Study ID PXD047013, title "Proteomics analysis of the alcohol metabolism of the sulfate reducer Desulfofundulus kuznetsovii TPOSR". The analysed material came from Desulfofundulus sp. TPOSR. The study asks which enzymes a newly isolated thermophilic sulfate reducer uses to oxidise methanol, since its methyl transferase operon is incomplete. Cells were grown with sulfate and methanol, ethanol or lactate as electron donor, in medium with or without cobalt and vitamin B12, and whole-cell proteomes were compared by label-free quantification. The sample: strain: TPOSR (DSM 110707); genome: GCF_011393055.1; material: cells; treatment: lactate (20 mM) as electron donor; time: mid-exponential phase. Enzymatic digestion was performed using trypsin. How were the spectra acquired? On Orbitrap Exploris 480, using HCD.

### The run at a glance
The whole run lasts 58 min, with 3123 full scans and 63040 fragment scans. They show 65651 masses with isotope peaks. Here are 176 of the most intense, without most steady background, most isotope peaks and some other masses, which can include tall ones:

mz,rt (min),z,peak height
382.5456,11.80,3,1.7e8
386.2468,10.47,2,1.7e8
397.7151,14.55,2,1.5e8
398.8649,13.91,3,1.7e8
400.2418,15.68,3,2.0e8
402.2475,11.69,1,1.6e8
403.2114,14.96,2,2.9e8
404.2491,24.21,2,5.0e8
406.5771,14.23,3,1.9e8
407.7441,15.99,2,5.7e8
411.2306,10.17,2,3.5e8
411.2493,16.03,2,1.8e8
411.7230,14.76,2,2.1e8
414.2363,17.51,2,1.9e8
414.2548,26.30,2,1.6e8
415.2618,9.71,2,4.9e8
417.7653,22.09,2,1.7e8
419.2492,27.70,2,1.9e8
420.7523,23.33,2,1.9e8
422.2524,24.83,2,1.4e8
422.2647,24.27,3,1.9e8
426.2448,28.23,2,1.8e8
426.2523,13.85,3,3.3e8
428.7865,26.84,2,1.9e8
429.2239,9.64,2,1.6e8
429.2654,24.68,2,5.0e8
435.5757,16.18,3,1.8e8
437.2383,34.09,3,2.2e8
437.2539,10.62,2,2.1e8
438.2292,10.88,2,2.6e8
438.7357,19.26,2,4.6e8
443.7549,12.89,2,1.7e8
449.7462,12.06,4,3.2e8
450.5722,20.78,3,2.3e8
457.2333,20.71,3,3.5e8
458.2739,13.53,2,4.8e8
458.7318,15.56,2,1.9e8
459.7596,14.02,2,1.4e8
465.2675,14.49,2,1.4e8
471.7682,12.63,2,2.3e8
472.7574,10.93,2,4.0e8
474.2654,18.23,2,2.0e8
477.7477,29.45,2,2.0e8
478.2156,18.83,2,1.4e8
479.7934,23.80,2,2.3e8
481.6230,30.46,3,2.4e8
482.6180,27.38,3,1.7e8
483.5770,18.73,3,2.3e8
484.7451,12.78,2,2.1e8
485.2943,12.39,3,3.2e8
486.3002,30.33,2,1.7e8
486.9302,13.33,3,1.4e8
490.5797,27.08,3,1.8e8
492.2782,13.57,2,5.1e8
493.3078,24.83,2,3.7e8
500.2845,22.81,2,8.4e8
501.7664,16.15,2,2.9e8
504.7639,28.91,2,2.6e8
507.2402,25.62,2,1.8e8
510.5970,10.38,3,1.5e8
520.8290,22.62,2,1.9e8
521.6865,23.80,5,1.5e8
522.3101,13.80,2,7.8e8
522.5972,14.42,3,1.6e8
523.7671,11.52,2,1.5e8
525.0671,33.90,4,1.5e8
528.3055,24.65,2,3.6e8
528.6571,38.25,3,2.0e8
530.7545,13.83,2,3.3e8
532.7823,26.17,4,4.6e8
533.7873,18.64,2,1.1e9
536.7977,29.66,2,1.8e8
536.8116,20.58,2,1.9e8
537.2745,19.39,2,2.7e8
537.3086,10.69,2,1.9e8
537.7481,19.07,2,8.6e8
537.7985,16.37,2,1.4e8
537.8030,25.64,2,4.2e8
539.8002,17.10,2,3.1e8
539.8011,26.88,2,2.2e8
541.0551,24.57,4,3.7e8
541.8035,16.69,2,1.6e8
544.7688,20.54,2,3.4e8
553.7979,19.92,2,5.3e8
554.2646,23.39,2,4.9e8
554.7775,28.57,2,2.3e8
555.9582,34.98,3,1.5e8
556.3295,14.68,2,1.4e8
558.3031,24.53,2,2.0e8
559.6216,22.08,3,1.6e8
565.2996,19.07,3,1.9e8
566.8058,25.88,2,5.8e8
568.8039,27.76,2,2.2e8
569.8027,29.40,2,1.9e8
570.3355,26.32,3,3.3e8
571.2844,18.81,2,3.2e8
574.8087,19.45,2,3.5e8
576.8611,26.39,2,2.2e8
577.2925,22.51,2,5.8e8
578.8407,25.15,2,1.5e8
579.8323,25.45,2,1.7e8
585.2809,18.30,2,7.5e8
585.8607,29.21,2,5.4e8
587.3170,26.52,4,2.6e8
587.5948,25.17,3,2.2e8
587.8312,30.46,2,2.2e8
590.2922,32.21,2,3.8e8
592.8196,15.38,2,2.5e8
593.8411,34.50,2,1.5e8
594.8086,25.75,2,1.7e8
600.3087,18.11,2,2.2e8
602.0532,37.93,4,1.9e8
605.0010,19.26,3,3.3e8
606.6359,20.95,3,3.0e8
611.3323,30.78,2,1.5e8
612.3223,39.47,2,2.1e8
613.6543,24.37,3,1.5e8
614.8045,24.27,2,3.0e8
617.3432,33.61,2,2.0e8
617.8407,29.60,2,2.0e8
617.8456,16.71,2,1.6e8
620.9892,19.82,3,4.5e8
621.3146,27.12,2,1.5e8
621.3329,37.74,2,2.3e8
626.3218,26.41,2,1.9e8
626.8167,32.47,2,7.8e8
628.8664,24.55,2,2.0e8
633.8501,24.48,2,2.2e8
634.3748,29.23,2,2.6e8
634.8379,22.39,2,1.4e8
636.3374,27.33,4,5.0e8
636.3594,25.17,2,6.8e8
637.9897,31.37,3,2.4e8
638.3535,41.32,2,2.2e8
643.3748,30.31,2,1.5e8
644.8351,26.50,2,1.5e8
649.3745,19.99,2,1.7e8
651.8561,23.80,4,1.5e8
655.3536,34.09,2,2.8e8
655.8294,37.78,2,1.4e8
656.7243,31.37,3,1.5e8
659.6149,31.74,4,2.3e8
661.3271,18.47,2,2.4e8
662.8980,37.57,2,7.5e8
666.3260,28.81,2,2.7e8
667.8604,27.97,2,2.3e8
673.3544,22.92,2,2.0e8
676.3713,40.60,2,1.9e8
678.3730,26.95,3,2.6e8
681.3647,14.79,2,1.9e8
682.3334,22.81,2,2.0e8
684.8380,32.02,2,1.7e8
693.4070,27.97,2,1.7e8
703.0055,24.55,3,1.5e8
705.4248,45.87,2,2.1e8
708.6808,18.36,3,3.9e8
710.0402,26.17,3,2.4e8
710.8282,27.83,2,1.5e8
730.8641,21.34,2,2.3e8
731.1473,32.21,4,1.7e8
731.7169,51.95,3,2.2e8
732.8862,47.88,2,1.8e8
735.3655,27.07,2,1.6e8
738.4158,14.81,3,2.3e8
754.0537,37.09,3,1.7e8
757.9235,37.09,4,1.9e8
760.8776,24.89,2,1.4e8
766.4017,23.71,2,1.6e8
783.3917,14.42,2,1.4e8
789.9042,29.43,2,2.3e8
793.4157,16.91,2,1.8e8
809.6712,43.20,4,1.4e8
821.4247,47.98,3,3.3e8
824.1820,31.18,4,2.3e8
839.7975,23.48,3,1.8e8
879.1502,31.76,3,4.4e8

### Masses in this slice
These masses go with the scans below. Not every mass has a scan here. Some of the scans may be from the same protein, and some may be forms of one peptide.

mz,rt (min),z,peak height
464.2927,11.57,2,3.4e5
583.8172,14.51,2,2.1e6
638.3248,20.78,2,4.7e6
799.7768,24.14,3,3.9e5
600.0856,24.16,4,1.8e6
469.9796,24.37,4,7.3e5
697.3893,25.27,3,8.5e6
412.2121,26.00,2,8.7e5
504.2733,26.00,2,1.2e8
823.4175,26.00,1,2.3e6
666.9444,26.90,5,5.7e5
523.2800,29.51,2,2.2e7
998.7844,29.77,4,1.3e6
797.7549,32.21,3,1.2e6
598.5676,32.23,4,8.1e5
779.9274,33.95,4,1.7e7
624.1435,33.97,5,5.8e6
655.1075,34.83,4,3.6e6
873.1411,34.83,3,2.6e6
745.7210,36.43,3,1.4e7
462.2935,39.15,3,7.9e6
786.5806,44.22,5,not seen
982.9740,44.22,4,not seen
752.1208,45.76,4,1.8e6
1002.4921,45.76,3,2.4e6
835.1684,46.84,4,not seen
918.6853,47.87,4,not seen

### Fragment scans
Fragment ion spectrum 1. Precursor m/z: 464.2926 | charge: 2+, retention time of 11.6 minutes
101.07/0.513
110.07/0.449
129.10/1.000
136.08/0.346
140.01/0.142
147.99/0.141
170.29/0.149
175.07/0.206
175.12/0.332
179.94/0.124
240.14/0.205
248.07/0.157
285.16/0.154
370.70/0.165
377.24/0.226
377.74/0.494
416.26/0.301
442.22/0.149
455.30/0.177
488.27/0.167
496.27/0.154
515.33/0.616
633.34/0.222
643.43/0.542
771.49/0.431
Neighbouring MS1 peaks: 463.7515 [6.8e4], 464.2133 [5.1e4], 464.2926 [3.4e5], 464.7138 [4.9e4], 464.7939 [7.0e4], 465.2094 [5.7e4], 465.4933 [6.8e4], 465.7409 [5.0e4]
Peak labels: 175.12 is y(1); 416.26 is y(3); 515.33 is y(4); 643.43 is y(5); 771.49 is y(6); 285.16 is b(3); 377.24 is b(7)²⁺; 377.74 is y(6)-NH3²⁺; 129.10 is a(2); 455.30 is int. VQKV; 101.07 is Q immonium
Proposed sequence: GVQKVLQR (0.98)
Protein: ATP synthase subunit beta (atpD, A0A1M6HP77, Desulfofundulus thermosubterraneus)

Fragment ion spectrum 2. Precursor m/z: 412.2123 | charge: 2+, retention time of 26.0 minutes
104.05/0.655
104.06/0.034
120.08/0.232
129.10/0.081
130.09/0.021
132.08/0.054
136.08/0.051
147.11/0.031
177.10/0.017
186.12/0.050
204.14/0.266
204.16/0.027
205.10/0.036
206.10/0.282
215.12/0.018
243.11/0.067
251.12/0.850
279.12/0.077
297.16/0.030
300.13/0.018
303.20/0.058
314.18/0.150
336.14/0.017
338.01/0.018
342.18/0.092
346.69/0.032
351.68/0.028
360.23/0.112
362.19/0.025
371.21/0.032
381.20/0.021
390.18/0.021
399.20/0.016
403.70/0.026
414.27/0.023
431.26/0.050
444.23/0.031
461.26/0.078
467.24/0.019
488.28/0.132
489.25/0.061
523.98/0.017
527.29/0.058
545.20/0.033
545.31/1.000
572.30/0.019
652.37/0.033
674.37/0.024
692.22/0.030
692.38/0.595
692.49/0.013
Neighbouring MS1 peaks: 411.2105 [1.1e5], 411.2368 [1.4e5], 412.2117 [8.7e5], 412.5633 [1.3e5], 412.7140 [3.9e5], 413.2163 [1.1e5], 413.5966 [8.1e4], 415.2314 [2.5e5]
Peak labels: 147.11 is y(1); 204.14 is y(2); 303.20 is y(3); 360.23 is y(4); 431.26 is y(5); 488.28 is y(6); 545.31 is y(7); 692.38 is y(8); 346.69 is y(8)²⁺; 279.12 is b(2); 129.10 is y(1)-H2O; 130.09 is y(1)-NH3; 186.12 is y(2)-H2O; 251.12 is a(2); 403.70 is p-NH3²⁺; 177.10 is int. FG-CO; 205.10 is int. FG; 243.11 is int. GGAG; 104.05 is M immonium; 120.08 is F immonium
Proposed sequence: MFGGAGVGK (0.99)
Protein: ATP synthase subunit beta (atpD, A0A1M6HP77, Desulfofundulus thermosubterraneus)

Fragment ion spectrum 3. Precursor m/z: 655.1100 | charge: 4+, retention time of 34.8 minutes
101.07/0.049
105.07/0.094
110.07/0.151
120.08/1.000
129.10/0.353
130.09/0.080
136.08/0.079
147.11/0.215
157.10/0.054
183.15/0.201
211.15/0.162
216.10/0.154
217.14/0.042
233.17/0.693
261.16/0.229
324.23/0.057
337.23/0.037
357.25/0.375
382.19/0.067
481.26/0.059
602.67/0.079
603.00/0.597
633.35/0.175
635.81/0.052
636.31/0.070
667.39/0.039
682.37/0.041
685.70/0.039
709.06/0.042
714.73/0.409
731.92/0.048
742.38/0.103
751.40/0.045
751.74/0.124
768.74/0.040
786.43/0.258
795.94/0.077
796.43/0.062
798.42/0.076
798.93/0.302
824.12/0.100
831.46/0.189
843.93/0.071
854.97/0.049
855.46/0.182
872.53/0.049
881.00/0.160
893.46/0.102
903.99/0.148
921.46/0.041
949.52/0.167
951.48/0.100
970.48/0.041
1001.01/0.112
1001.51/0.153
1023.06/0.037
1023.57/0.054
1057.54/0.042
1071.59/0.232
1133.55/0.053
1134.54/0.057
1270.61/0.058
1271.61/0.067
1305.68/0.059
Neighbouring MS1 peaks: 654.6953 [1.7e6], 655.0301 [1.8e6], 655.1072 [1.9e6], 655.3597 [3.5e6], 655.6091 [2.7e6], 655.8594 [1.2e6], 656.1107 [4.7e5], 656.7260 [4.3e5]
Peak labels: 147.11 is y(1); 357.25 is y(3); 872.53 is y(8); 667.39 is y(12)²⁺; 795.94 is y(14)²⁺; 831.46 is y(15)²⁺; 881.00 is y(16)²⁺; 949.52 is y(17)²⁺; 633.35 is y(17)³⁺; 1023.06 is y(18)²⁺; 682.37 is y(18)³⁺; 1071.59 is y(19)²⁺; 714.73 is y(19)³⁺; 786.43 is y(21)³⁺; 824.12 is y(22)³⁺; 261.16 is b(2); 129.10 is y(1)-H2O; 130.09 is y(1)-NH3; 233.17 is a(2); 157.10 is int. GV; 183.15 is int. PL-CO; 211.15 is int. PL; 216.10 is int. SQ; 382.19 is int. PFH; 481.26 is int. PFHV; 101.07 is Q immonium; 110.07 is H immonium; 120.08 is F immonium; 136.08 is Y immonium; 1023.57 is y(18)²⁺ iso1
Proposed sequence: FLSQPFHVAEQFTGRPGVYVPLK (0.99)
Protein: ATP synthase subunit beta (atpD, A0A1M6HP77, Desulfofundulus thermosubterraneus)

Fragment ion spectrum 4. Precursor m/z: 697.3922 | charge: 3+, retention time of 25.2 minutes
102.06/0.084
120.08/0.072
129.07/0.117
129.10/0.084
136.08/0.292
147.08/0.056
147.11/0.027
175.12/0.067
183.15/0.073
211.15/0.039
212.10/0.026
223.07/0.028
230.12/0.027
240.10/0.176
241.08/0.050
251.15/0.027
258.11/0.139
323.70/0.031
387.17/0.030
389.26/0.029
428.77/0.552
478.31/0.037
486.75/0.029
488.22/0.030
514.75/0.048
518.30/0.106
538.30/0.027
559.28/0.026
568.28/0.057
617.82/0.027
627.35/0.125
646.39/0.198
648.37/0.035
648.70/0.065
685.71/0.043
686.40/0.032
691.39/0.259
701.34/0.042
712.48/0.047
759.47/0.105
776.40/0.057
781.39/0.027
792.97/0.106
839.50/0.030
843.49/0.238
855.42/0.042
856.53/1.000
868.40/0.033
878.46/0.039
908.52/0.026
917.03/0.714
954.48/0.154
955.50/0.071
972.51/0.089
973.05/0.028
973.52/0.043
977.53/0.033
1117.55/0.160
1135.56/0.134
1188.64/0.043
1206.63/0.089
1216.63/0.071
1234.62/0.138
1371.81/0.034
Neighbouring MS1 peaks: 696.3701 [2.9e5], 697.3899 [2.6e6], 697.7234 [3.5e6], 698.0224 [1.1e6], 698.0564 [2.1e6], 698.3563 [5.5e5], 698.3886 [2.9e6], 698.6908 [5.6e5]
Peak labels: 175.12 is y(1); 389.26 is y(3); 518.30 is y(4); 646.39 is y(5); 323.70 is y(5)²⁺; 759.47 is y(6); 856.53 is y(7); 428.77 is y(7)²⁺; 478.31 is y(8)²⁺; 1371.81 is y(12); 686.40 is y(12)²⁺; 792.97 is y(14)²⁺; 843.49 is y(15)²⁺; 917.03 is y(16)²⁺; 258.11 is b(2); 972.51 is b(9); 486.75 is b(9)²⁺; 1135.56 is b(10); 568.28 is b(10)²⁺; 1234.62 is b(11); 617.82 is b(11)²⁺; 839.50 is y(7)-NH3; 908.52 is y(16)-NH3²⁺; 240.10 is b(2)-H2O; 241.08 is b(2)-NH3; 387.17 is b(3)-H2O; 488.22 is b(4)-H2O; 701.34 is b(6)-H2O; 855.42 is b(8)-H2O; 954.48 is b(9)-H2O; 1117.55 is b(10)-H2O; 559.28 is b(10)-H2O²⁺; 1216.63 is b(11)-H2O; 102.06 is a(1); 230.12 is a(2); 1206.63 is a(11); 691.39 is p-H2O³⁺; 183.15 is int. PL-CO; 211.15 is int. PL; 120.08 is F immonium; 136.08 is Y immonium
Proposed sequence: EQFTGRPGVYVPLKETIR (0.90)
Protein: ATP synthase subunit beta (atpD, A0A1M6HP77, Desulfofundulus thermosubterraneus)

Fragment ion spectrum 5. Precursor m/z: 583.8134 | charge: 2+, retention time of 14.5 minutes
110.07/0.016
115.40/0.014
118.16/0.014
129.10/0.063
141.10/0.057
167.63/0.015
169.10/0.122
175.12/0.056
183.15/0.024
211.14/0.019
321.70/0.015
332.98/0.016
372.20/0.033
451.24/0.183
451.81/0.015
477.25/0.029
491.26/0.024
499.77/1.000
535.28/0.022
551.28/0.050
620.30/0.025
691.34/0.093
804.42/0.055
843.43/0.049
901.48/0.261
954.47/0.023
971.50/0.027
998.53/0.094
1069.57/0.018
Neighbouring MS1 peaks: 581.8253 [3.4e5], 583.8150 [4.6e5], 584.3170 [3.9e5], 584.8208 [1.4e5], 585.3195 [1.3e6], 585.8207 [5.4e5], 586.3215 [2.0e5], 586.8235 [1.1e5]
Peak labels: 175.12 is y(1); 491.26 is y(4); 620.30 is y(5); 691.34 is y(6); 901.48 is y(8); 451.24 is y(8)²⁺; 998.53 is y(9); 499.77 is y(9)²⁺; 1069.57 is y(10); 535.28 is y(10)²⁺; 169.10 is b(2); 804.42 is b(8); 141.10 is a(2); 183.15 is int. PL-CO; 211.14 is int. PL
Proposed sequence: PAPPLAEQSTR (0.99)
Protein: ATP synthase subunit beta (atpD, A0A1M6HP77, Desulfofundulus thermosubterraneus)

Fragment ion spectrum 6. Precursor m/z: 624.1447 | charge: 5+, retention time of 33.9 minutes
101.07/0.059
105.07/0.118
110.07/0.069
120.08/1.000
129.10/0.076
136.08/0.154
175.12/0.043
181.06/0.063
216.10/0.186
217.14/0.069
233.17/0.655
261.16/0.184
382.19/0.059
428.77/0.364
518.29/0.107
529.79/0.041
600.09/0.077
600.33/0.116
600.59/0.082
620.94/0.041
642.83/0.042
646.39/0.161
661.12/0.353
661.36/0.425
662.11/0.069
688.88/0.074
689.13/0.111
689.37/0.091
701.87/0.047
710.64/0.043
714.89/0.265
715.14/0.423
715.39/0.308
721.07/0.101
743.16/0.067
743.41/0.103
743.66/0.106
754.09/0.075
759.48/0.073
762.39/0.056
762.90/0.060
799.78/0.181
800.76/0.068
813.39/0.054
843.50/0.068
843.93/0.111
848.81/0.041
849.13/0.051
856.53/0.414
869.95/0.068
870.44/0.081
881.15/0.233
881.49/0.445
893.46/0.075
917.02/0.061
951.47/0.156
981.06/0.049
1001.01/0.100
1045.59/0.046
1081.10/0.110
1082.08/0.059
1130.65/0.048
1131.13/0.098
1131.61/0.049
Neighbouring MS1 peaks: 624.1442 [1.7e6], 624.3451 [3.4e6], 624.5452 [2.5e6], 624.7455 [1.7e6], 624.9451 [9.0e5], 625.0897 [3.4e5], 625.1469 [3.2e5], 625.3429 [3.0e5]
Relative to scan 3, the neutral mass is about 499.28 Da heavier. The peaks in common include scan 3's b(2). Shifted by that mass, divided by the ion's charge: that scan's y(1) to 646.39 (y(5) here), y(3) to 856.53 (y(7) here), y(12)²⁺ to 917.02 (y(16)²⁺ here), y(14)²⁺ to 1045.59 (y(18)²⁺ here), y(15)²⁺ to 1081.10 (y(19)²⁺ here).
Peak labels: 175.12 is y(1); 518.29 is y(4); 646.39 is y(5); 759.48 is y(6); 856.53 is y(7); 428.77 is y(7)²⁺; 843.50 is y(15)²⁺; 917.02 is y(16)²⁺; 981.06 is y(17)²⁺; 1045.59 is y(18)²⁺; 1081.10 is y(19)²⁺; 721.07 is y(19)³⁺; 1130.65 is y(20)²⁺; 754.09 is y(20)³⁺; 799.78 is y(21)³⁺; 848.81 is y(22)³⁺; 881.15 is y(23)³⁺; 261.16 is b(2); 642.83 is b(11)²⁺; 233.17 is a(2); 216.10 is int. SQ; 382.19 is int. PFH; 101.07 is Q immonium; 110.07 is H immonium; 120.08 is F immonium; 136.08 is Y immonium; 881.49 is y(23)³⁺ iso1
Proposed sequence: FLSQPFHVAEQFTGRPGVYVPLKETIR (0.99)
Protein: ATP synthase subunit beta (atpD, A0A1M6HP77, Desulfofundulus thermosubterraneus)

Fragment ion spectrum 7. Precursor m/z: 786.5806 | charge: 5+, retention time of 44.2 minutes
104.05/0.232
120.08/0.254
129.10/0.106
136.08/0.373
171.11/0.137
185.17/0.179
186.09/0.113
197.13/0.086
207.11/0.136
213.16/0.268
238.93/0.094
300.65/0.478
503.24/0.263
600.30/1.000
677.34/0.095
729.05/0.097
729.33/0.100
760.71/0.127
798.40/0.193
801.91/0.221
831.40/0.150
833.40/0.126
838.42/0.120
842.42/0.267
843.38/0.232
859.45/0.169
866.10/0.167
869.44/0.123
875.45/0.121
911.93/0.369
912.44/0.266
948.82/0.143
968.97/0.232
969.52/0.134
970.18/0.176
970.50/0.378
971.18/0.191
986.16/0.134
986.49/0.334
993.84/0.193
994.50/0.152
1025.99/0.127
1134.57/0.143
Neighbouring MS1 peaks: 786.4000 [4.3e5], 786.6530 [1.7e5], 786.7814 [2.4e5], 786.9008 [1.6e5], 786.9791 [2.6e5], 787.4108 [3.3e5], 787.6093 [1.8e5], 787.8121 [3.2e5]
Peak labels: 503.24 is y(4); 600.30 is y(5); 300.65 is y(5)²⁺; 729.33 is y(6); 843.38 is y(7); 911.93 is b(16)²⁺; 1025.99 is b(18)²⁺; 760.71 is b(20)³⁺; 798.40 is b(21)³⁺; 185.17 is int. VL-CO; 186.09 is int. GQ; 213.16 is int. VL; 104.05 is M immonium; 120.08 is F immonium; 136.08 is Y immonium
Proposed sequence: TREGNDLYREMTEAGVLDKTIMVFGQMNEPPGC(+71.04)R (0.60)
Protein: ATP synthase subunit beta (atpD, A0A1M6HP77, Desulfofundulus thermosubterraneus), if the peptide is right

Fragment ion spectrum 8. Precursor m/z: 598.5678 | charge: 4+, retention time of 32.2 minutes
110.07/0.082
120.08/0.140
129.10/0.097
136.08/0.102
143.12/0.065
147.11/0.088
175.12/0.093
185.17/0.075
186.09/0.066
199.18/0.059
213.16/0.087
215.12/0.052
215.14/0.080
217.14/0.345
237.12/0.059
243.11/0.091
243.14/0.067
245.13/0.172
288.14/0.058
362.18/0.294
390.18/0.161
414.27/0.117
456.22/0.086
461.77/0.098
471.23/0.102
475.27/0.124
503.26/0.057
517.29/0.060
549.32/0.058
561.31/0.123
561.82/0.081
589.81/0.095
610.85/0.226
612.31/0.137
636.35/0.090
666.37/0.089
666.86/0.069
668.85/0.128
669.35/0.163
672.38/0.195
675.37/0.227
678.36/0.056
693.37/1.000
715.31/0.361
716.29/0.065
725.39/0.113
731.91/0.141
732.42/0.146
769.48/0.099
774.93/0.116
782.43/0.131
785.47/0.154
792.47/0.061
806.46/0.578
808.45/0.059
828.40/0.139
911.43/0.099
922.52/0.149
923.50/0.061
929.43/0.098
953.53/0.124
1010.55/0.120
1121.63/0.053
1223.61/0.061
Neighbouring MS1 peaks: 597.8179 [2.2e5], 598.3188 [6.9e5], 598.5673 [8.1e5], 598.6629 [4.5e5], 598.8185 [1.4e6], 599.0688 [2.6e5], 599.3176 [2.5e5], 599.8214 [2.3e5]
Peak labels: 175.12 is y(1); 672.38 is y(6); 785.47 is y(7); 922.52 is y(8); 461.77 is y(8)²⁺; 1121.63 is y(10); 561.31 is y(10)²⁺; 610.85 is y(11)²⁺; 675.37 is y(12)²⁺; 731.91 is y(13)²⁺; 782.43 is y(14)²⁺; 471.23 is b(4); 715.31 is b(6); 828.40 is b(7); 929.43 is b(8); 517.29 is y(9)-NH3²⁺; 666.37 is y(12)-H2O²⁺; 666.86 is y(12)-NH3²⁺; 911.43 is b(8)-H2O; 456.22 is b(8)-H2O²⁺; 110.07 is H immonium; 732.42 is y(13)²⁺ iso1
Proposed sequence: REGQEDLTLEVAQHLGNNIVR (0.99)
Protein: ATP synthase subunit beta (atpD, A0A1M6HP77, Desulfofundulus thermosubterraneus)

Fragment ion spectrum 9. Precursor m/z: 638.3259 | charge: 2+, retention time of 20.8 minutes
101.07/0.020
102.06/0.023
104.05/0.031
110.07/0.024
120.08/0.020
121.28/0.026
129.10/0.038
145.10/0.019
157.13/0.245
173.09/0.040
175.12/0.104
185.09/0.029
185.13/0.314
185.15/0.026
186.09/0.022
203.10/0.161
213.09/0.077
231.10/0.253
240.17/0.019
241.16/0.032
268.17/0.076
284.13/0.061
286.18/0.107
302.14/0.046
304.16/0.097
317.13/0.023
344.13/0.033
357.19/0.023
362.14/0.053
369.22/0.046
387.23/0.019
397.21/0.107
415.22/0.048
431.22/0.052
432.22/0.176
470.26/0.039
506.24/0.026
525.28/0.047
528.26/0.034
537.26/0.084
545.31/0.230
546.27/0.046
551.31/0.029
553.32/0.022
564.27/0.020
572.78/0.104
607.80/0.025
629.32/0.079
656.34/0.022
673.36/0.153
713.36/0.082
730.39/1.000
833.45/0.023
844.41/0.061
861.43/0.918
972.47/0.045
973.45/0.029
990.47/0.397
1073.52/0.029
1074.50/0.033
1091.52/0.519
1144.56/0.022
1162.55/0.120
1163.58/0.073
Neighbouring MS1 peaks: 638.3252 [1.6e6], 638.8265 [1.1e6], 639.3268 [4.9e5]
Peak labels: 175.12 is y(1); 304.16 is y(2); 432.22 is y(3); 545.31 is y(4); 673.36 is y(5); 730.39 is y(6); 861.43 is y(7); 431.22 is y(7)²⁺; 990.47 is y(8); 1091.52 is y(9); 1162.55 is y(10); 185.13 is b(2); 286.18 is b(3); 656.34 is y(5)-NH3; 713.36 is y(6)-NH3; 357.19 is y(6)-NH3²⁺; 1074.50 is y(9)-NH3; 537.26 is y(9)-H2O²⁺; 572.78 is y(10)-H2O²⁺; 268.17 is b(3)-H2O; 397.21 is b(4)-H2O; 157.13 is a(2); 629.32 is p-H2O²⁺; 145.10 is int. AT-CO; 173.09 is int. AT; 186.09 is int. GQ; 203.10 is int. TE-CO; 213.09 is int. TE-H2O; 231.10 is int. TE; 284.13 is int. ATE-H2O; 302.14 is int. ATE; 317.13 is int. MGQ; 344.13 is int. TEM-H2O; 362.14 is int. TEM; 101.07 is Q immonium; 102.06 is E immonium; 104.05 is M immonium
Proposed sequence: LATEMGQLQER (0.99)
Protein: ATP synthase subunit beta (atpD, A0A1M6HP77, Desulfofundulus thermosubterraneus)

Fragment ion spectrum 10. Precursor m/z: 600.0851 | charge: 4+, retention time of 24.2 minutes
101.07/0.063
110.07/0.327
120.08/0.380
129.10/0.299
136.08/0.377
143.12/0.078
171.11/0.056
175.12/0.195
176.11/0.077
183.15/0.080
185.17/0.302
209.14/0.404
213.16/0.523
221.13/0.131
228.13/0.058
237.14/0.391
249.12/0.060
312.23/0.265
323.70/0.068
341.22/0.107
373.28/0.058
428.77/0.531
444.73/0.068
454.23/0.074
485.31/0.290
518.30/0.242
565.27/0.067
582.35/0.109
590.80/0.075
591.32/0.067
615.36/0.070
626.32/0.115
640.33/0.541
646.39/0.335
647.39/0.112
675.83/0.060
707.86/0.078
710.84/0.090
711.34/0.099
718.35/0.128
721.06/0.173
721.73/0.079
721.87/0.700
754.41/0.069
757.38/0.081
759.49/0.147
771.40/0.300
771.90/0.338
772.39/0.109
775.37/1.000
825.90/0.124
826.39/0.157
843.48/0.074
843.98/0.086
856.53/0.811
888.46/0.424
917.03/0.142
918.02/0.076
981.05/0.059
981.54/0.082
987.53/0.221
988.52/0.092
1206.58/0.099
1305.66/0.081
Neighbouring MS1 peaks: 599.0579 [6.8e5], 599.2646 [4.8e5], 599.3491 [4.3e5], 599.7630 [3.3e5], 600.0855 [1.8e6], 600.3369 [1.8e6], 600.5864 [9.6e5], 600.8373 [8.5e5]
Compared with scan 4, this peptide measures about 307.16 Da heavier. The peaks in common include scan 4's y(1), y(4), y(5), y(5)²⁺, y(7), y(7)²⁺, y(15)²⁺ and y(16)²⁺. Shifted by that mass, divided by the ion's charge: that scan's b(9)²⁺ to 640.33 (b(12)²⁺ here), b(10)²⁺ to 721.87 (b(13)²⁺ here), b(11)²⁺ to 771.40 (b(14)²⁺ here).
Peak labels: 175.12 is y(1); 518.30 is y(4); 646.39 is y(5); 323.70 is y(5)²⁺; 856.53 is y(7); 428.77 is y(7)²⁺; 843.48 is y(15)²⁺; 917.03 is y(16)²⁺; 981.05 is y(17)²⁺; 721.06 is y(19)³⁺; 237.14 is b(2); 590.80 is b(11)²⁺; 640.33 is b(12)²⁺; 721.87 is b(13)²⁺; 771.40 is b(14)²⁺; 209.14 is a(2); 143.12 is int. VA-CO; 171.11 is int. VA; 221.13 is int. FT-CO; 249.12 is int. FT; 101.07 is Q immonium; 110.07 is H immonium; 120.08 is F immonium; 136.08 is Y immonium; 771.90 is b(14)²⁺ iso1; 843.98 is y(15)²⁺ iso1
Proposed sequence: HVAEQFTGRPGVYVPLKETIR (0.99)
Protein: ATP synthase subunit beta (atpD, A0A1M6HP77, Desulfofundulus thermosubterraneus)

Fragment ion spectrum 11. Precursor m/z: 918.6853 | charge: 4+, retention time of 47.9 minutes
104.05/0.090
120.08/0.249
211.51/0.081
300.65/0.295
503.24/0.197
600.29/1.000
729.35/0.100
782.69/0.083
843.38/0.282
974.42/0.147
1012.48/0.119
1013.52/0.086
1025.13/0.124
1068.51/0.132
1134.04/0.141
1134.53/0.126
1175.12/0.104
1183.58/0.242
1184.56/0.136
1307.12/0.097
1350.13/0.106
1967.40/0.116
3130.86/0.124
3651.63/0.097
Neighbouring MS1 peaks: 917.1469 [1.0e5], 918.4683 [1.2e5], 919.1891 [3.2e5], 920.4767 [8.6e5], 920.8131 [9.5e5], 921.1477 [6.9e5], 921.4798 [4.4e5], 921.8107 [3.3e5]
Peak labels: 503.24 is y(4); 600.29 is y(5); 300.65 is y(5)²⁺; 843.38 is y(7); 974.42 is y(8); 1134.04 is b(20)²⁺; 1183.58 is b(21)²⁺; 104.05 is M immonium; 120.08 is F immonium
Proposed sequence: EGNDLYREMTEAGVLDKTIMVFGQMNEPPGC(+71.04)R (0.60)
Protein: ATP synthase subunit beta (atpD, A0A1M6HP77, Desulfofundulus thermosubterraneus), if the peptide is right

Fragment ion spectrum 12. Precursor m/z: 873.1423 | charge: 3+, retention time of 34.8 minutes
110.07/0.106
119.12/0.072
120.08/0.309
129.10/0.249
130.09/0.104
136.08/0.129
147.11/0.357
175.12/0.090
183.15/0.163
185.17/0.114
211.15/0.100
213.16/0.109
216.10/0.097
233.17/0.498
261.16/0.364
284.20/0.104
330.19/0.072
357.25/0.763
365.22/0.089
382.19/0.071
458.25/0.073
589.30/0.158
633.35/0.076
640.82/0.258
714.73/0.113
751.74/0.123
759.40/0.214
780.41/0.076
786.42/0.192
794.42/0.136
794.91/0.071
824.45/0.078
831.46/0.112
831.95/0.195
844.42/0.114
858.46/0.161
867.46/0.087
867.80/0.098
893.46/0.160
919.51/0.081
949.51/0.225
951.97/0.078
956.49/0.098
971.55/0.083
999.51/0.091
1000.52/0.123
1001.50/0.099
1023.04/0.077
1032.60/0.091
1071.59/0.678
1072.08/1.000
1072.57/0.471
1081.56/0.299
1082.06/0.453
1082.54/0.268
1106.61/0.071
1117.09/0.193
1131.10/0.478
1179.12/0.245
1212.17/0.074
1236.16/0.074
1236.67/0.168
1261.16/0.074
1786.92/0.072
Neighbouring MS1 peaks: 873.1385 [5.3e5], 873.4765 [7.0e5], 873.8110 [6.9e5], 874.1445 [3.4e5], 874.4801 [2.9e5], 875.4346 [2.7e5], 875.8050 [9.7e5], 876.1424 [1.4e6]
Same neutral mass as scan 3, at another charge and at about the same time. Shared peaks include scan 3's b(2), y(1), y(3), y(15)²⁺, y(17)²⁺, y(18)²⁺, y(19)²⁺ and y(21)³⁺.
Peak labels: 147.11 is y(1); 357.25 is y(3); 831.46 is y(15)²⁺; 949.51 is y(17)²⁺; 1023.04 is y(18)²⁺; 1071.59 is y(19)²⁺; 1179.12 is y(21)²⁺; 786.42 is y(21)³⁺; 261.16 is b(2); 956.49 is b(8); 1081.56 is b(19)²⁺; 1131.10 is b(20)²⁺; 1236.16 is b(22)²⁺; 129.10 is y(1)-H2O; 130.09 is y(1)-NH3; 330.19 is b(3)-H2O; 458.25 is b(4)-H2O; 233.17 is a(2); 867.46 is p-NH3³⁺; 183.15 is int. PL-CO; 211.15 is int. PL; 216.10 is int. SQ; 382.19 is int. PFH; 110.07 is H immonium; 120.08 is F immonium; 136.08 is Y immonium; 831.95 is y(15)²⁺ iso1; 1072.08 is y(19)²⁺ iso1; 1082.06 is b(19)²⁺ iso1; 1236.67 is b(22)²⁺ iso1
Proposed sequence: FLSQPFHVAEQFTGRPGVYVPLK (0.90)
Protein: ATP synthase subunit beta (atpD, A0A1M6HP77, Desulfofundulus thermosubterraneus)

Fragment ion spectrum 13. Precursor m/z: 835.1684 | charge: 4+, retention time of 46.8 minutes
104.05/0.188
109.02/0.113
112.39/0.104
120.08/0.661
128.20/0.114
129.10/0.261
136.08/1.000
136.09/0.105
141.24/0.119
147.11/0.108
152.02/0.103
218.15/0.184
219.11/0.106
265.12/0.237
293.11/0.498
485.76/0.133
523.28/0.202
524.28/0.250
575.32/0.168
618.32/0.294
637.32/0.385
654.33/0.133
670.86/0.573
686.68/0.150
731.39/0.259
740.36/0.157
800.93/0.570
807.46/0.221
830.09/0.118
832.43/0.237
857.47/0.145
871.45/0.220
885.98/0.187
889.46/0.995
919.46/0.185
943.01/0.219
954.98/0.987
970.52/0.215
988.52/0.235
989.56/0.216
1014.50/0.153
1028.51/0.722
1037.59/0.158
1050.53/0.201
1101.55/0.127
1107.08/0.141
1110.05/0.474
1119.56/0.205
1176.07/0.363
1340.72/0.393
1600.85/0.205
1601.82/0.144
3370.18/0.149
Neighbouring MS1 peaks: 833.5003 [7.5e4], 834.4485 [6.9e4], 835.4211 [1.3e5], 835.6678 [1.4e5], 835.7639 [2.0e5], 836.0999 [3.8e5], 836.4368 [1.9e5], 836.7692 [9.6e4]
Peak labels: 147.11 is y(1); 218.15 is y(2); 618.32 is y(6); 731.39 is y(7); 832.43 is y(8); 889.46 is y(9); 988.52 is y(10); 1119.56 is y(11); 575.32 is b(5); 919.46 is b(16)²⁺; 954.98 is b(17)²⁺; 1028.51 is b(18)²⁺; 1110.05 is b(19)²⁺; 740.36 is b(19)³⁺; 129.10 is y(1)-H2O; 871.45 is y(9)-H2O; 970.52 is y(10)-H2O; 485.76 is y(10)-H2O²⁺; 1101.55 is y(11)-H2O; 219.11 is int. AF; 104.05 is M immonium; 120.08 is F immonium; 136.08 is Y immonium
Proposed sequence: GFKEILEGKHDDLPEEAFYMVGTIDDAVAK (0.90)
Protein: ATP synthase subunit beta (atpD, A0A1M6HP77, Desulfofundulus thermosubterraneus)

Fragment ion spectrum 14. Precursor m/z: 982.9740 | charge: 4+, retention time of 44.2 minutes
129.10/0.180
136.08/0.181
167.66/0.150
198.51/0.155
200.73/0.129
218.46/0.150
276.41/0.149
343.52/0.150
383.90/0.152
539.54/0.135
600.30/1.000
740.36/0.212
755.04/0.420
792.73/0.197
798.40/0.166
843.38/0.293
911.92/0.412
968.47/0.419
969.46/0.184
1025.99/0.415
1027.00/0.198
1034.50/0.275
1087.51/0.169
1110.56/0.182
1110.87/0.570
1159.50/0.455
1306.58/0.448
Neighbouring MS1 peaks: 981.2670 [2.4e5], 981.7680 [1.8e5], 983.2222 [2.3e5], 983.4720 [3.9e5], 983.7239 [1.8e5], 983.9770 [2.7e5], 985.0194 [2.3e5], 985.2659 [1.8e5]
Peak labels: 600.30 is y(5); 843.38 is y(7); 1159.50 is y(10); 1306.58 is y(11); 755.04 is y(20)³⁺; 911.92 is b(16)²⁺; 968.47 is b(17)²⁺; 1025.99 is b(18)²⁺; 798.40 is b(21)³⁺; 136.08 is Y immonium
Proposed sequence: TREGNDLYREMTEAGVLDKTIMVFGQMNEPPGC(+71.04)R (0.90)
Protein: ATP synthase subunit beta (atpD, A0A1M6HP77, Desulfofundulus thermosubterraneus)

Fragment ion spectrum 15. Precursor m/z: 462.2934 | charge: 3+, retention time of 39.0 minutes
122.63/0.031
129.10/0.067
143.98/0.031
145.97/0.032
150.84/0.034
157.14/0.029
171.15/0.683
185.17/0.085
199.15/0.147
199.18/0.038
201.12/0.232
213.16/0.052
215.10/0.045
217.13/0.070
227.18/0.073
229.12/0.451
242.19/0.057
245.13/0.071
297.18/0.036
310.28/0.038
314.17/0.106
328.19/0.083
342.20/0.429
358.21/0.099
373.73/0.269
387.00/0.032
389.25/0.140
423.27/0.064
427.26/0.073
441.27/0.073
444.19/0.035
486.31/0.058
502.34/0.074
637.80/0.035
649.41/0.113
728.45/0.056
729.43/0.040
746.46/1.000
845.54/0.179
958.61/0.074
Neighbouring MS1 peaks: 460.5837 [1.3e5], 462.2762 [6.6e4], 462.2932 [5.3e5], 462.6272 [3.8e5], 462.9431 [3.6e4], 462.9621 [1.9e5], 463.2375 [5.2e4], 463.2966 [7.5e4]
Peak labels: 389.25 is y(4); 502.34 is y(5); 649.41 is y(6); 746.46 is y(7); 373.73 is y(7)²⁺; 845.54 is y(8); 423.27 is y(8)²⁺; 958.61 is y(9); 199.15 is b(2); 314.17 is b(3); 427.26 is b(4); 129.10 is y(1)-H2O; 729.43 is y(7)-NH3; 171.15 is a(2); 185.17 is int. LV-CO; 199.18 is int. LL-CO; 201.12 is int. DL-CO; 213.16 is int. LV; 215.10 is int. VD; 217.13 is int. PF-CO; 227.18 is int. LL; 229.12 is int. DL; 242.19 is int. LK; 245.13 is int. PF; 328.19 is int. VDL; 342.20 is int. DLL; 358.21 is int. PFL; 441.27 is int. VDLL; 486.31 is int. PFLK
Proposed sequence: VVDLLVPFLKGGK (0.99)
Protein: ATP synthase subunit beta (atpD, A0A1M6HP77, Desulfofundulus thermosubterraneus)

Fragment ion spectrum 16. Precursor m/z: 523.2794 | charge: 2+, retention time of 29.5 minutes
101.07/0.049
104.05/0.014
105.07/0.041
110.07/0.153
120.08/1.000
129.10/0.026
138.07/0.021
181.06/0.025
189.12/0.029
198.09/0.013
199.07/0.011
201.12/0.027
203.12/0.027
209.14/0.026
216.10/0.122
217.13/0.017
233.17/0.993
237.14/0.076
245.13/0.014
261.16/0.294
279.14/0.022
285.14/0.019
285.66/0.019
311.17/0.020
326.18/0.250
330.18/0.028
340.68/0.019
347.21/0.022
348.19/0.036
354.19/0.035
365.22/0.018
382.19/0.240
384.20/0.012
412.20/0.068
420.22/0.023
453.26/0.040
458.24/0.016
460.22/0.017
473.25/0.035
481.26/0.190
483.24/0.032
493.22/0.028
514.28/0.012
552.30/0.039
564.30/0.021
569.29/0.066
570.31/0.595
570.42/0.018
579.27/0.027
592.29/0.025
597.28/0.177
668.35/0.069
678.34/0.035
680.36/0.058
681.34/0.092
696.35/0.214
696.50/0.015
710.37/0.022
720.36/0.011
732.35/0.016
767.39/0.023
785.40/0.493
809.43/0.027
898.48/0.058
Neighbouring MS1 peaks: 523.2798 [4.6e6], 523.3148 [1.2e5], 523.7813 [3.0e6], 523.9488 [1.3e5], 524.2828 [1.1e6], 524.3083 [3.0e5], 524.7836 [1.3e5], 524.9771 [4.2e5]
Peak labels: 189.12 is y(2); 326.18 is y(3); 473.25 is y(4); 570.31 is y(5); 285.66 is y(5)²⁺; 785.40 is y(7); 898.48 is y(8); 261.16 is b(2); 348.19 is b(3); 681.34 is y(6)-NH3; 767.39 is y(7)-H2O; 330.18 is b(3)-H2O; 458.24 is b(4)-H2O; 420.22 is b(7)-H2O²⁺; 233.17 is a(2); 514.28 is p-H2O²⁺; 198.09 is int. SQ-H2O; 201.12 is int. LS; 209.14 is int. HV-CO; 216.10 is int. SQ; 217.13 is int. PF-CO; 237.14 is int. HV; 245.13 is int. PF; 285.14 is int. FH; 382.19 is int. PFH; 384.20 is int. FHV; 460.22 is int. SQPF; 481.26 is int. PFHV; 101.07 is Q immonium; 110.07 is H immonium; 120.08 is F immonium
Proposed sequence: FLSQPFHVA (0.99)
Protein: ATP synthase subunit beta (atpD, A0A1M6HP77, Desulfofundulus thermosubterraneus)

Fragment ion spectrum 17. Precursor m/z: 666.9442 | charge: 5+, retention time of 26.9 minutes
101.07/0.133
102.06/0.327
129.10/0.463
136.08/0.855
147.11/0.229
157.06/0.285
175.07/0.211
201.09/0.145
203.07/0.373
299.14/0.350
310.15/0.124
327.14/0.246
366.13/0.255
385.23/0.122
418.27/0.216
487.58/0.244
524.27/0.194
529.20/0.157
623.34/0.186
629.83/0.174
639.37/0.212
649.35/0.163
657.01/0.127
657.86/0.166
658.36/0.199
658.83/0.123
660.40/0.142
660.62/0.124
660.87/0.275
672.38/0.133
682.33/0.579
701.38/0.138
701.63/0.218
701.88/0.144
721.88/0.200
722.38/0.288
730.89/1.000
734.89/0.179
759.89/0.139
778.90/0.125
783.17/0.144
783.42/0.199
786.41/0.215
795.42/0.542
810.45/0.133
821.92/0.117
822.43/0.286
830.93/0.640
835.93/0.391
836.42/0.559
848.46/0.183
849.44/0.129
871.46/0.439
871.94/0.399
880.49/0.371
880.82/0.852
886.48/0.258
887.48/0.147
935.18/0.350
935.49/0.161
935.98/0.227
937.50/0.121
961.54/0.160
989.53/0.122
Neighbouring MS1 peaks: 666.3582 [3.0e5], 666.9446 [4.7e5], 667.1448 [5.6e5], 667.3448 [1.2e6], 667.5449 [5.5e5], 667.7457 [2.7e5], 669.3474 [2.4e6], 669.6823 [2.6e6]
Peak labels: nothing assigned
Proposed sequence: unassigned

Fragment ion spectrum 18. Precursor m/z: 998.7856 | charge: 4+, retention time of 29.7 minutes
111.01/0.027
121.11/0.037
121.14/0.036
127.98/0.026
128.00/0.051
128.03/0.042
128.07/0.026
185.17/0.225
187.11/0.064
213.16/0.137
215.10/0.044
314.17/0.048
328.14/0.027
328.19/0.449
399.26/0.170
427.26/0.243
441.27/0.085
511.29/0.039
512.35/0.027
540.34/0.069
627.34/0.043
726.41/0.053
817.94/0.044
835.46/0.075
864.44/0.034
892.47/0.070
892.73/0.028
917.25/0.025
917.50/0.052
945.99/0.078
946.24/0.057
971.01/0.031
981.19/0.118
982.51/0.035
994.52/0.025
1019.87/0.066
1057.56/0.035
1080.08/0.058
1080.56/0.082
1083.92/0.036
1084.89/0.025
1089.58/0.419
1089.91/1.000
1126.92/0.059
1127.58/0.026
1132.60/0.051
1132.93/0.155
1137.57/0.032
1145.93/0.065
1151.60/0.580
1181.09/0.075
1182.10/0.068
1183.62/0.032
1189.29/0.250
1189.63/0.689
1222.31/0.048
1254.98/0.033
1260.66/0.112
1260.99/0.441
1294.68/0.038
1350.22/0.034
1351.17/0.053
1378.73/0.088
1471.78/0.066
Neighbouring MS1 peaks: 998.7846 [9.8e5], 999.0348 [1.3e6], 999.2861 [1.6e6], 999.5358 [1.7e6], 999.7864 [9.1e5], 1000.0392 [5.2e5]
Peak labels: nothing assigned
Proposed sequence: none found

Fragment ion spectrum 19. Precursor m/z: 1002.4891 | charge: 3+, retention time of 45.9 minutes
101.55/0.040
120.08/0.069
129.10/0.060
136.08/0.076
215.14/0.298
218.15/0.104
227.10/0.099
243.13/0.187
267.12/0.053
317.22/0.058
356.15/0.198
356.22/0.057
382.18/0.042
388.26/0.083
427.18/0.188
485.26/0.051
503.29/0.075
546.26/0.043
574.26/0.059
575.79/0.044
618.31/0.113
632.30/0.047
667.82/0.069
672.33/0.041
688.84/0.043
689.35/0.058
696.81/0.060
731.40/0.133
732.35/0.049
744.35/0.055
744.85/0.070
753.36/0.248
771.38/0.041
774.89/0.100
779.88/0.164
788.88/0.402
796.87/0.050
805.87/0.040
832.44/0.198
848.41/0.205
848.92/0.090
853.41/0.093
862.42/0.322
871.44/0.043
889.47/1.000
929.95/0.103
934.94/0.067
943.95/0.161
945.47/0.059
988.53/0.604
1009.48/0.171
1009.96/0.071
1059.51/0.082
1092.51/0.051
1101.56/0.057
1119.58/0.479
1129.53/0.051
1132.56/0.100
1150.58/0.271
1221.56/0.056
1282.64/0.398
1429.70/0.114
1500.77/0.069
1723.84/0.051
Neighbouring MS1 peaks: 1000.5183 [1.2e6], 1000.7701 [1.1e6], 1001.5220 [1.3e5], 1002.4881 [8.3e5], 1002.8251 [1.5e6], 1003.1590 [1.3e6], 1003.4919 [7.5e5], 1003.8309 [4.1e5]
Against scan 13, the neutral mass is about 332.20 Da lighter. Recurring here: that scan's y(2), y(6), y(7), y(8), y(9), y(10) and y(11). Moved by the same mass, divided by the ion's charge: scan 13's b(16)²⁺ to 753.36 (b(13)²⁺ here), b(17)²⁺ to 788.88 (b(14)²⁺ here), b(18)²⁺ to 862.42 (b(15)²⁺ here), b(19)²⁺ to 943.95 (b(16)²⁺ here).
Peak labels: 218.15 is y(2); 317.22 is y(3); 388.26 is y(4); 503.29 is y(5); 618.31 is y(6); 731.40 is y(7); 832.44 is y(8); 889.47 is y(9); 988.53 is y(10); 1119.58 is y(11); 1282.64 is y(12); 1429.70 is y(13); 243.13 is b(2); 356.22 is b(3); 485.26 is b(4); 1150.58 is b(10); 575.79 is b(10)²⁺; 688.84 is b(12)²⁺; 753.36 is b(13)²⁺; 788.88 is b(14)²⁺; 1723.84 is b(15); 862.42 is b(15)²⁺; 943.95 is b(16)²⁺; 1009.48 is b(17)²⁺; 129.10 is y(1)-H2O; 1101.56 is y(11)-H2O; 1132.56 is b(10)-H2O; 744.35 is b(13)-H2O²⁺; 744.85 is b(13)-NH3²⁺; 779.88 is b(14)-H2O²⁺; 853.41 is b(15)-H2O²⁺; 934.94 is b(16)-H2O²⁺; 1129.53 is b(20)-NH3²⁺; 215.14 is a(2); 227.10 is int. PE; 356.15 is int. PEE; 382.18 is int. AFY; 427.18 is int. PEEA; 574.26 is int. PEEAF; 120.08 is F immonium; 136.08 is Y immonium; 689.35 is b(12)²⁺ iso1
Proposed sequence: EILEGKHDDLPEEAFYMVGTIDDAVAK (0.99)
Protein: ATP synthase subunit beta (atpD, A0A1M6HP77, Desulfofundulus thermosubterraneus)

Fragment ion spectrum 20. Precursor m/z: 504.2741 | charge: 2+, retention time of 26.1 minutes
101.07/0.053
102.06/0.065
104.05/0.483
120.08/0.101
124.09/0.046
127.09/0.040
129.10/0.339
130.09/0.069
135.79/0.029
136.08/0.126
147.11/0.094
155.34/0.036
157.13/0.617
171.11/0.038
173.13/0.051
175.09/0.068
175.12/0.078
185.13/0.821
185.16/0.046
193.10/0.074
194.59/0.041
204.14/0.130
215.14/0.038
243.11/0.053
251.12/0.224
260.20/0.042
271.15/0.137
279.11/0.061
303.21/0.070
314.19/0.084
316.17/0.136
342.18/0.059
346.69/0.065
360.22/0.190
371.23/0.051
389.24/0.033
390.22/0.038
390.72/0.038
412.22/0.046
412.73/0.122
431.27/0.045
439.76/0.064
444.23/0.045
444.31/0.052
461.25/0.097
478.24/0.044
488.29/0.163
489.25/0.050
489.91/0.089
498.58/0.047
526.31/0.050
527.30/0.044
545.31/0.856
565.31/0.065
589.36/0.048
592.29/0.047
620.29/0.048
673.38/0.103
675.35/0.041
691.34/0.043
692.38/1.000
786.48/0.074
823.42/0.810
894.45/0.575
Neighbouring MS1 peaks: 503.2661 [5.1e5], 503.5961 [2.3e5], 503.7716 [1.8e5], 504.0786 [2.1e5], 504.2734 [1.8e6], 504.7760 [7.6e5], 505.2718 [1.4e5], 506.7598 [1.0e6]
Compared with scan 2, the neutral mass is about 184.12 Da heavier. The two peak together, so the shorter may have broken off the longer in the ion source. Shared peaks include scan 2's y(2), y(3), y(4), y(5), y(6), y(7), y(8) and y(8)²⁺.
Peak labels: 147.11 is y(1); 204.14 is y(2); 303.21 is y(3); 360.22 is y(4); 431.27 is y(5); 488.29 is y(6); 545.31 is y(7); 692.38 is y(8); 346.69 is y(8)²⁺; 823.42 is y(9); 412.22 is y(9)²⁺; 894.45 is y(10); 185.13 is b(2); 316.17 is b(3); 129.10 is y(1)-H2O; 130.09 is y(1)-NH3; 675.35 is y(8)-NH3; 157.13 is a(2); 243.11 is int. GGAG; 104.05 is M immonium; 120.08 is F immonium
Proposed sequence: IAMFGGAGVGK (0.99)
Protein: ATP synthase subunit beta (atpD, A0A1M6HP77, Desulfofundulus thermosubterraneus)

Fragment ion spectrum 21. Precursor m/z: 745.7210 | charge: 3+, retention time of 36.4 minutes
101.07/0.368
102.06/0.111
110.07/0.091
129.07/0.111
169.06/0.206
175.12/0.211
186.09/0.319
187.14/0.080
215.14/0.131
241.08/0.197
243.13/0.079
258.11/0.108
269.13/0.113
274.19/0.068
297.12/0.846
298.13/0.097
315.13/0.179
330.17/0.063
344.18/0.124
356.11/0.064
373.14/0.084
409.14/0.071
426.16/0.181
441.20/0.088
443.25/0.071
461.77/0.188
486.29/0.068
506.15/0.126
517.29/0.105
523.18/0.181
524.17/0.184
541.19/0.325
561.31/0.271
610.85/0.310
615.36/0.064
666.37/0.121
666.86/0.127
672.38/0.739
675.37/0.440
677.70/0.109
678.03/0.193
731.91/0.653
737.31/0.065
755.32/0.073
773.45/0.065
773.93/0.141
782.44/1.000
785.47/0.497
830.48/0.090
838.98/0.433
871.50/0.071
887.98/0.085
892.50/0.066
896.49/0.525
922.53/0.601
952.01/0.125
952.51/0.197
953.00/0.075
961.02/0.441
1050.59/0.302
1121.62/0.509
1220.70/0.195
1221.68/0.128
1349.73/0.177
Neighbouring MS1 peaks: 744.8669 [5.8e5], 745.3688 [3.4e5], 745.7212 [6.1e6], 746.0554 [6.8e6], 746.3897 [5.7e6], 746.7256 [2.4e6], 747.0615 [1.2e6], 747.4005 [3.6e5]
Against scan 8, the neutral mass is about 156.10 Da lighter. Recurring here: that scan's y(8), y(8)²⁺, y(10), y(10)²⁺, y(11)²⁺, y(12)²⁺, y(13)²⁺ and y(14)²⁺. Moved by the same mass: that scan's b(4) to 315.13 (b(3) here).
Peak labels: 175.12 is y(1); 274.19 is y(2); 615.36 is y(5); 672.38 is y(6); 785.47 is y(7); 922.53 is y(8); 461.77 is y(8)²⁺; 1050.59 is y(9); 1121.62 is y(10); 561.31 is y(10)²⁺; 1220.70 is y(11); 610.85 is y(11)²⁺; 1349.73 is y(12); 675.37 is y(12)²⁺; 731.91 is y(13)²⁺; 782.44 is y(14)²⁺; 838.98 is y(15)²⁺; 896.49 is y(16)²⁺; 961.02 is y(17)²⁺; 315.13 is b(3); 517.29 is y(9)-NH3²⁺; 666.37 is y(12)-H2O²⁺; 666.86 is y(12)-NH3²⁺; 773.93 is y(14)-NH3²⁺; 887.98 is y(16)-NH3²⁺; 952.01 is y(17)-H2O²⁺; 169.06 is b(2)-H2O; 297.12 is b(3)-H2O; 426.16 is b(4)-H2O; 541.19 is b(5)-H2O; 755.32 is b(7)-H2O; 102.06 is a(1); 186.09 is int. GQ; 187.14 is int. LT-CO; 215.14 is int. LT; 243.13 is int. LE; 258.11 is int. QE; 330.17 is int. DLT; 344.18 is int. TLE; 373.14 is int. QED; 443.25 is int. DLTL; 101.07 is Q immonium; 110.07 is H immonium; 952.51 is y(17)-H2O²⁺ iso1
Proposed sequence: EGQEDLTLEVAQHLGNNIVR (0.99)
Protein: ATP synthase subunit beta (atpD, A0A1M6HP77, Desulfofundulus thermosubterraneus)

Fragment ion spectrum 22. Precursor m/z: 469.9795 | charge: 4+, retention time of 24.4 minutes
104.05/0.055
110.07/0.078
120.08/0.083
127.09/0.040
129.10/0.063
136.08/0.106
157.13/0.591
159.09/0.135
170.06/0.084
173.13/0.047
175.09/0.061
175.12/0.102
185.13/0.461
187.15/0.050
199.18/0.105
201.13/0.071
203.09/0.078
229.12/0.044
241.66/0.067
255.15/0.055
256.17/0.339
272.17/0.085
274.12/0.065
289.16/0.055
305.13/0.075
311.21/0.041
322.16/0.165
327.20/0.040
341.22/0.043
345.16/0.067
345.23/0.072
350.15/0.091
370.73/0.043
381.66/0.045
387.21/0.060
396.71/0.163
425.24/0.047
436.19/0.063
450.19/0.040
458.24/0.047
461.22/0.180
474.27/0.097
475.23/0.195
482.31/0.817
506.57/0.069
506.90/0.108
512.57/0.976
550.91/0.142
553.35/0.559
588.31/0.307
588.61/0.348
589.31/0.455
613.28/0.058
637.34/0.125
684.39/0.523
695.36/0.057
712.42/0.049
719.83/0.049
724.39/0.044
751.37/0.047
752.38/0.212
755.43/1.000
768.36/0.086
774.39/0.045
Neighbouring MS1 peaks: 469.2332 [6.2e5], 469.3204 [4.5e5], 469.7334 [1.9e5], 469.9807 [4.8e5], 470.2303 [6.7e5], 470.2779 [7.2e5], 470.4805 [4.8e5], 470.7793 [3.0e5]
Peak labels: 175.12 is y(1); 345.23 is y(3); 474.27 is y(4); 637.34 is y(5); 774.39 is y(6); 613.28 is y(10)²⁺; 719.83 is y(12)²⁺; 768.36 is y(13)²⁺; 512.57 is y(13)³⁺; 550.91 is y(14)³⁺; 588.61 is y(15)³⁺; 229.12 is y(4)-NH3²⁺; 199.18 is a(2); 256.17 is int. VVG; 110.07 is H immonium; 136.08 is Y immonium
Proposed sequence: ILDPNVVGQEHYEVAR with a calcium ion in place of two protons (+37.947 Da) (unlocalised) (0.90)
Protein: ATP synthase subunit beta (atpD, A0A1M6HP77, Desulfofundulus thermosubterraneus)

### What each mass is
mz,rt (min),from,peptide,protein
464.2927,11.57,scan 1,GVQKVLQR,atpD
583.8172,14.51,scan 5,PAPPLAEQSTR,atpD
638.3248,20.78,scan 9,LATEMGQLQER,atpD
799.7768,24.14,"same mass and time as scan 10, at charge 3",HVAEQFTGRPGVYVPLKETIR,atpD
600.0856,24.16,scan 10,HVAEQFTGRPGVYVPLKETIR,atpD
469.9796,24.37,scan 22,ILDPNVVGQEHYEVAR with a calcium ion in place of two protons (+37.947 Da); the site is not settled,atpD
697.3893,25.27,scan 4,EQFTGRPGVYVPLKETIR,atpD
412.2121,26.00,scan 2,MFGGAGVGK,atpD
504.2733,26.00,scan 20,IAMFGGAGVGK,atpD
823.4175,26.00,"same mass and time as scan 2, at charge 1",MFGGAGVGK,atpD
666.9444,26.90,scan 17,unknown,-
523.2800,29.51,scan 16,FLSQPFHVA,atpD
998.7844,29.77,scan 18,unknown,-
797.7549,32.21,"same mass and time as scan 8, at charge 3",REGQEDLTLEVAQHLGNNIVR,atpD
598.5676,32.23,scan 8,REGQEDLTLEVAQHLGNNIVR,atpD
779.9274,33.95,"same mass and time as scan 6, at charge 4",FLSQPFHVAEQFTGRPGVYVPLKETIR,atpD
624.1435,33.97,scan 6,FLSQPFHVAEQFTGRPGVYVPLKETIR,atpD
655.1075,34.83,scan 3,FLSQPFHVAEQFTGRPGVYVPLK,atpD
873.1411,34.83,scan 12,FLSQPFHVAEQFTGRPGVYVPLK,atpD
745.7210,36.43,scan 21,EGQEDLTLEVAQHLGNNIVR,atpD
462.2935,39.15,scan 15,VVDLLVPFLKGGK,atpD
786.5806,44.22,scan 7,TREGNDLYREMTEAGVLDKTIMVFGQMNEPPGC(+71.04)R (uncertain),"atpD, if the peptide is right"
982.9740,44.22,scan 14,TREGNDLYREMTEAGVLDKTIMVFGQMNEPPGC(+71.04)R,atpD
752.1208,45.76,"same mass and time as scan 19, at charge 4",EILEGKHDDLPEEAFYMVGTIDDAVAK,atpD
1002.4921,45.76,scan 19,EILEGKHDDLPEEAFYMVGTIDDAVAK,atpD
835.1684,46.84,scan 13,GFKEILEGKHDDLPEEAFYMVGTIDDAVAK,atpD
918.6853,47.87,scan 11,EGNDLYREMTEAGVLDKTIMVFGQMNEPPGC(+71.04)R (uncertain),"atpD, if the peptide is right"

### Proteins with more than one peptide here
- Scans 1, 2, 3, 4, 5, 6, 8, 9, 10, 12, 13, 14, 15, 16, 19, 20, 21 and 22: 17 peptides of ATP synthase subunit beta (atpD, A0A1M6HP77, Desulfofundulus thermosubterraneus). These scans cover residues 34-54, 114-124, 134-157, 185-218, 274-284, 346-369 and 402-458 of its 467 residues. Scans 7 and 11 may belong here too.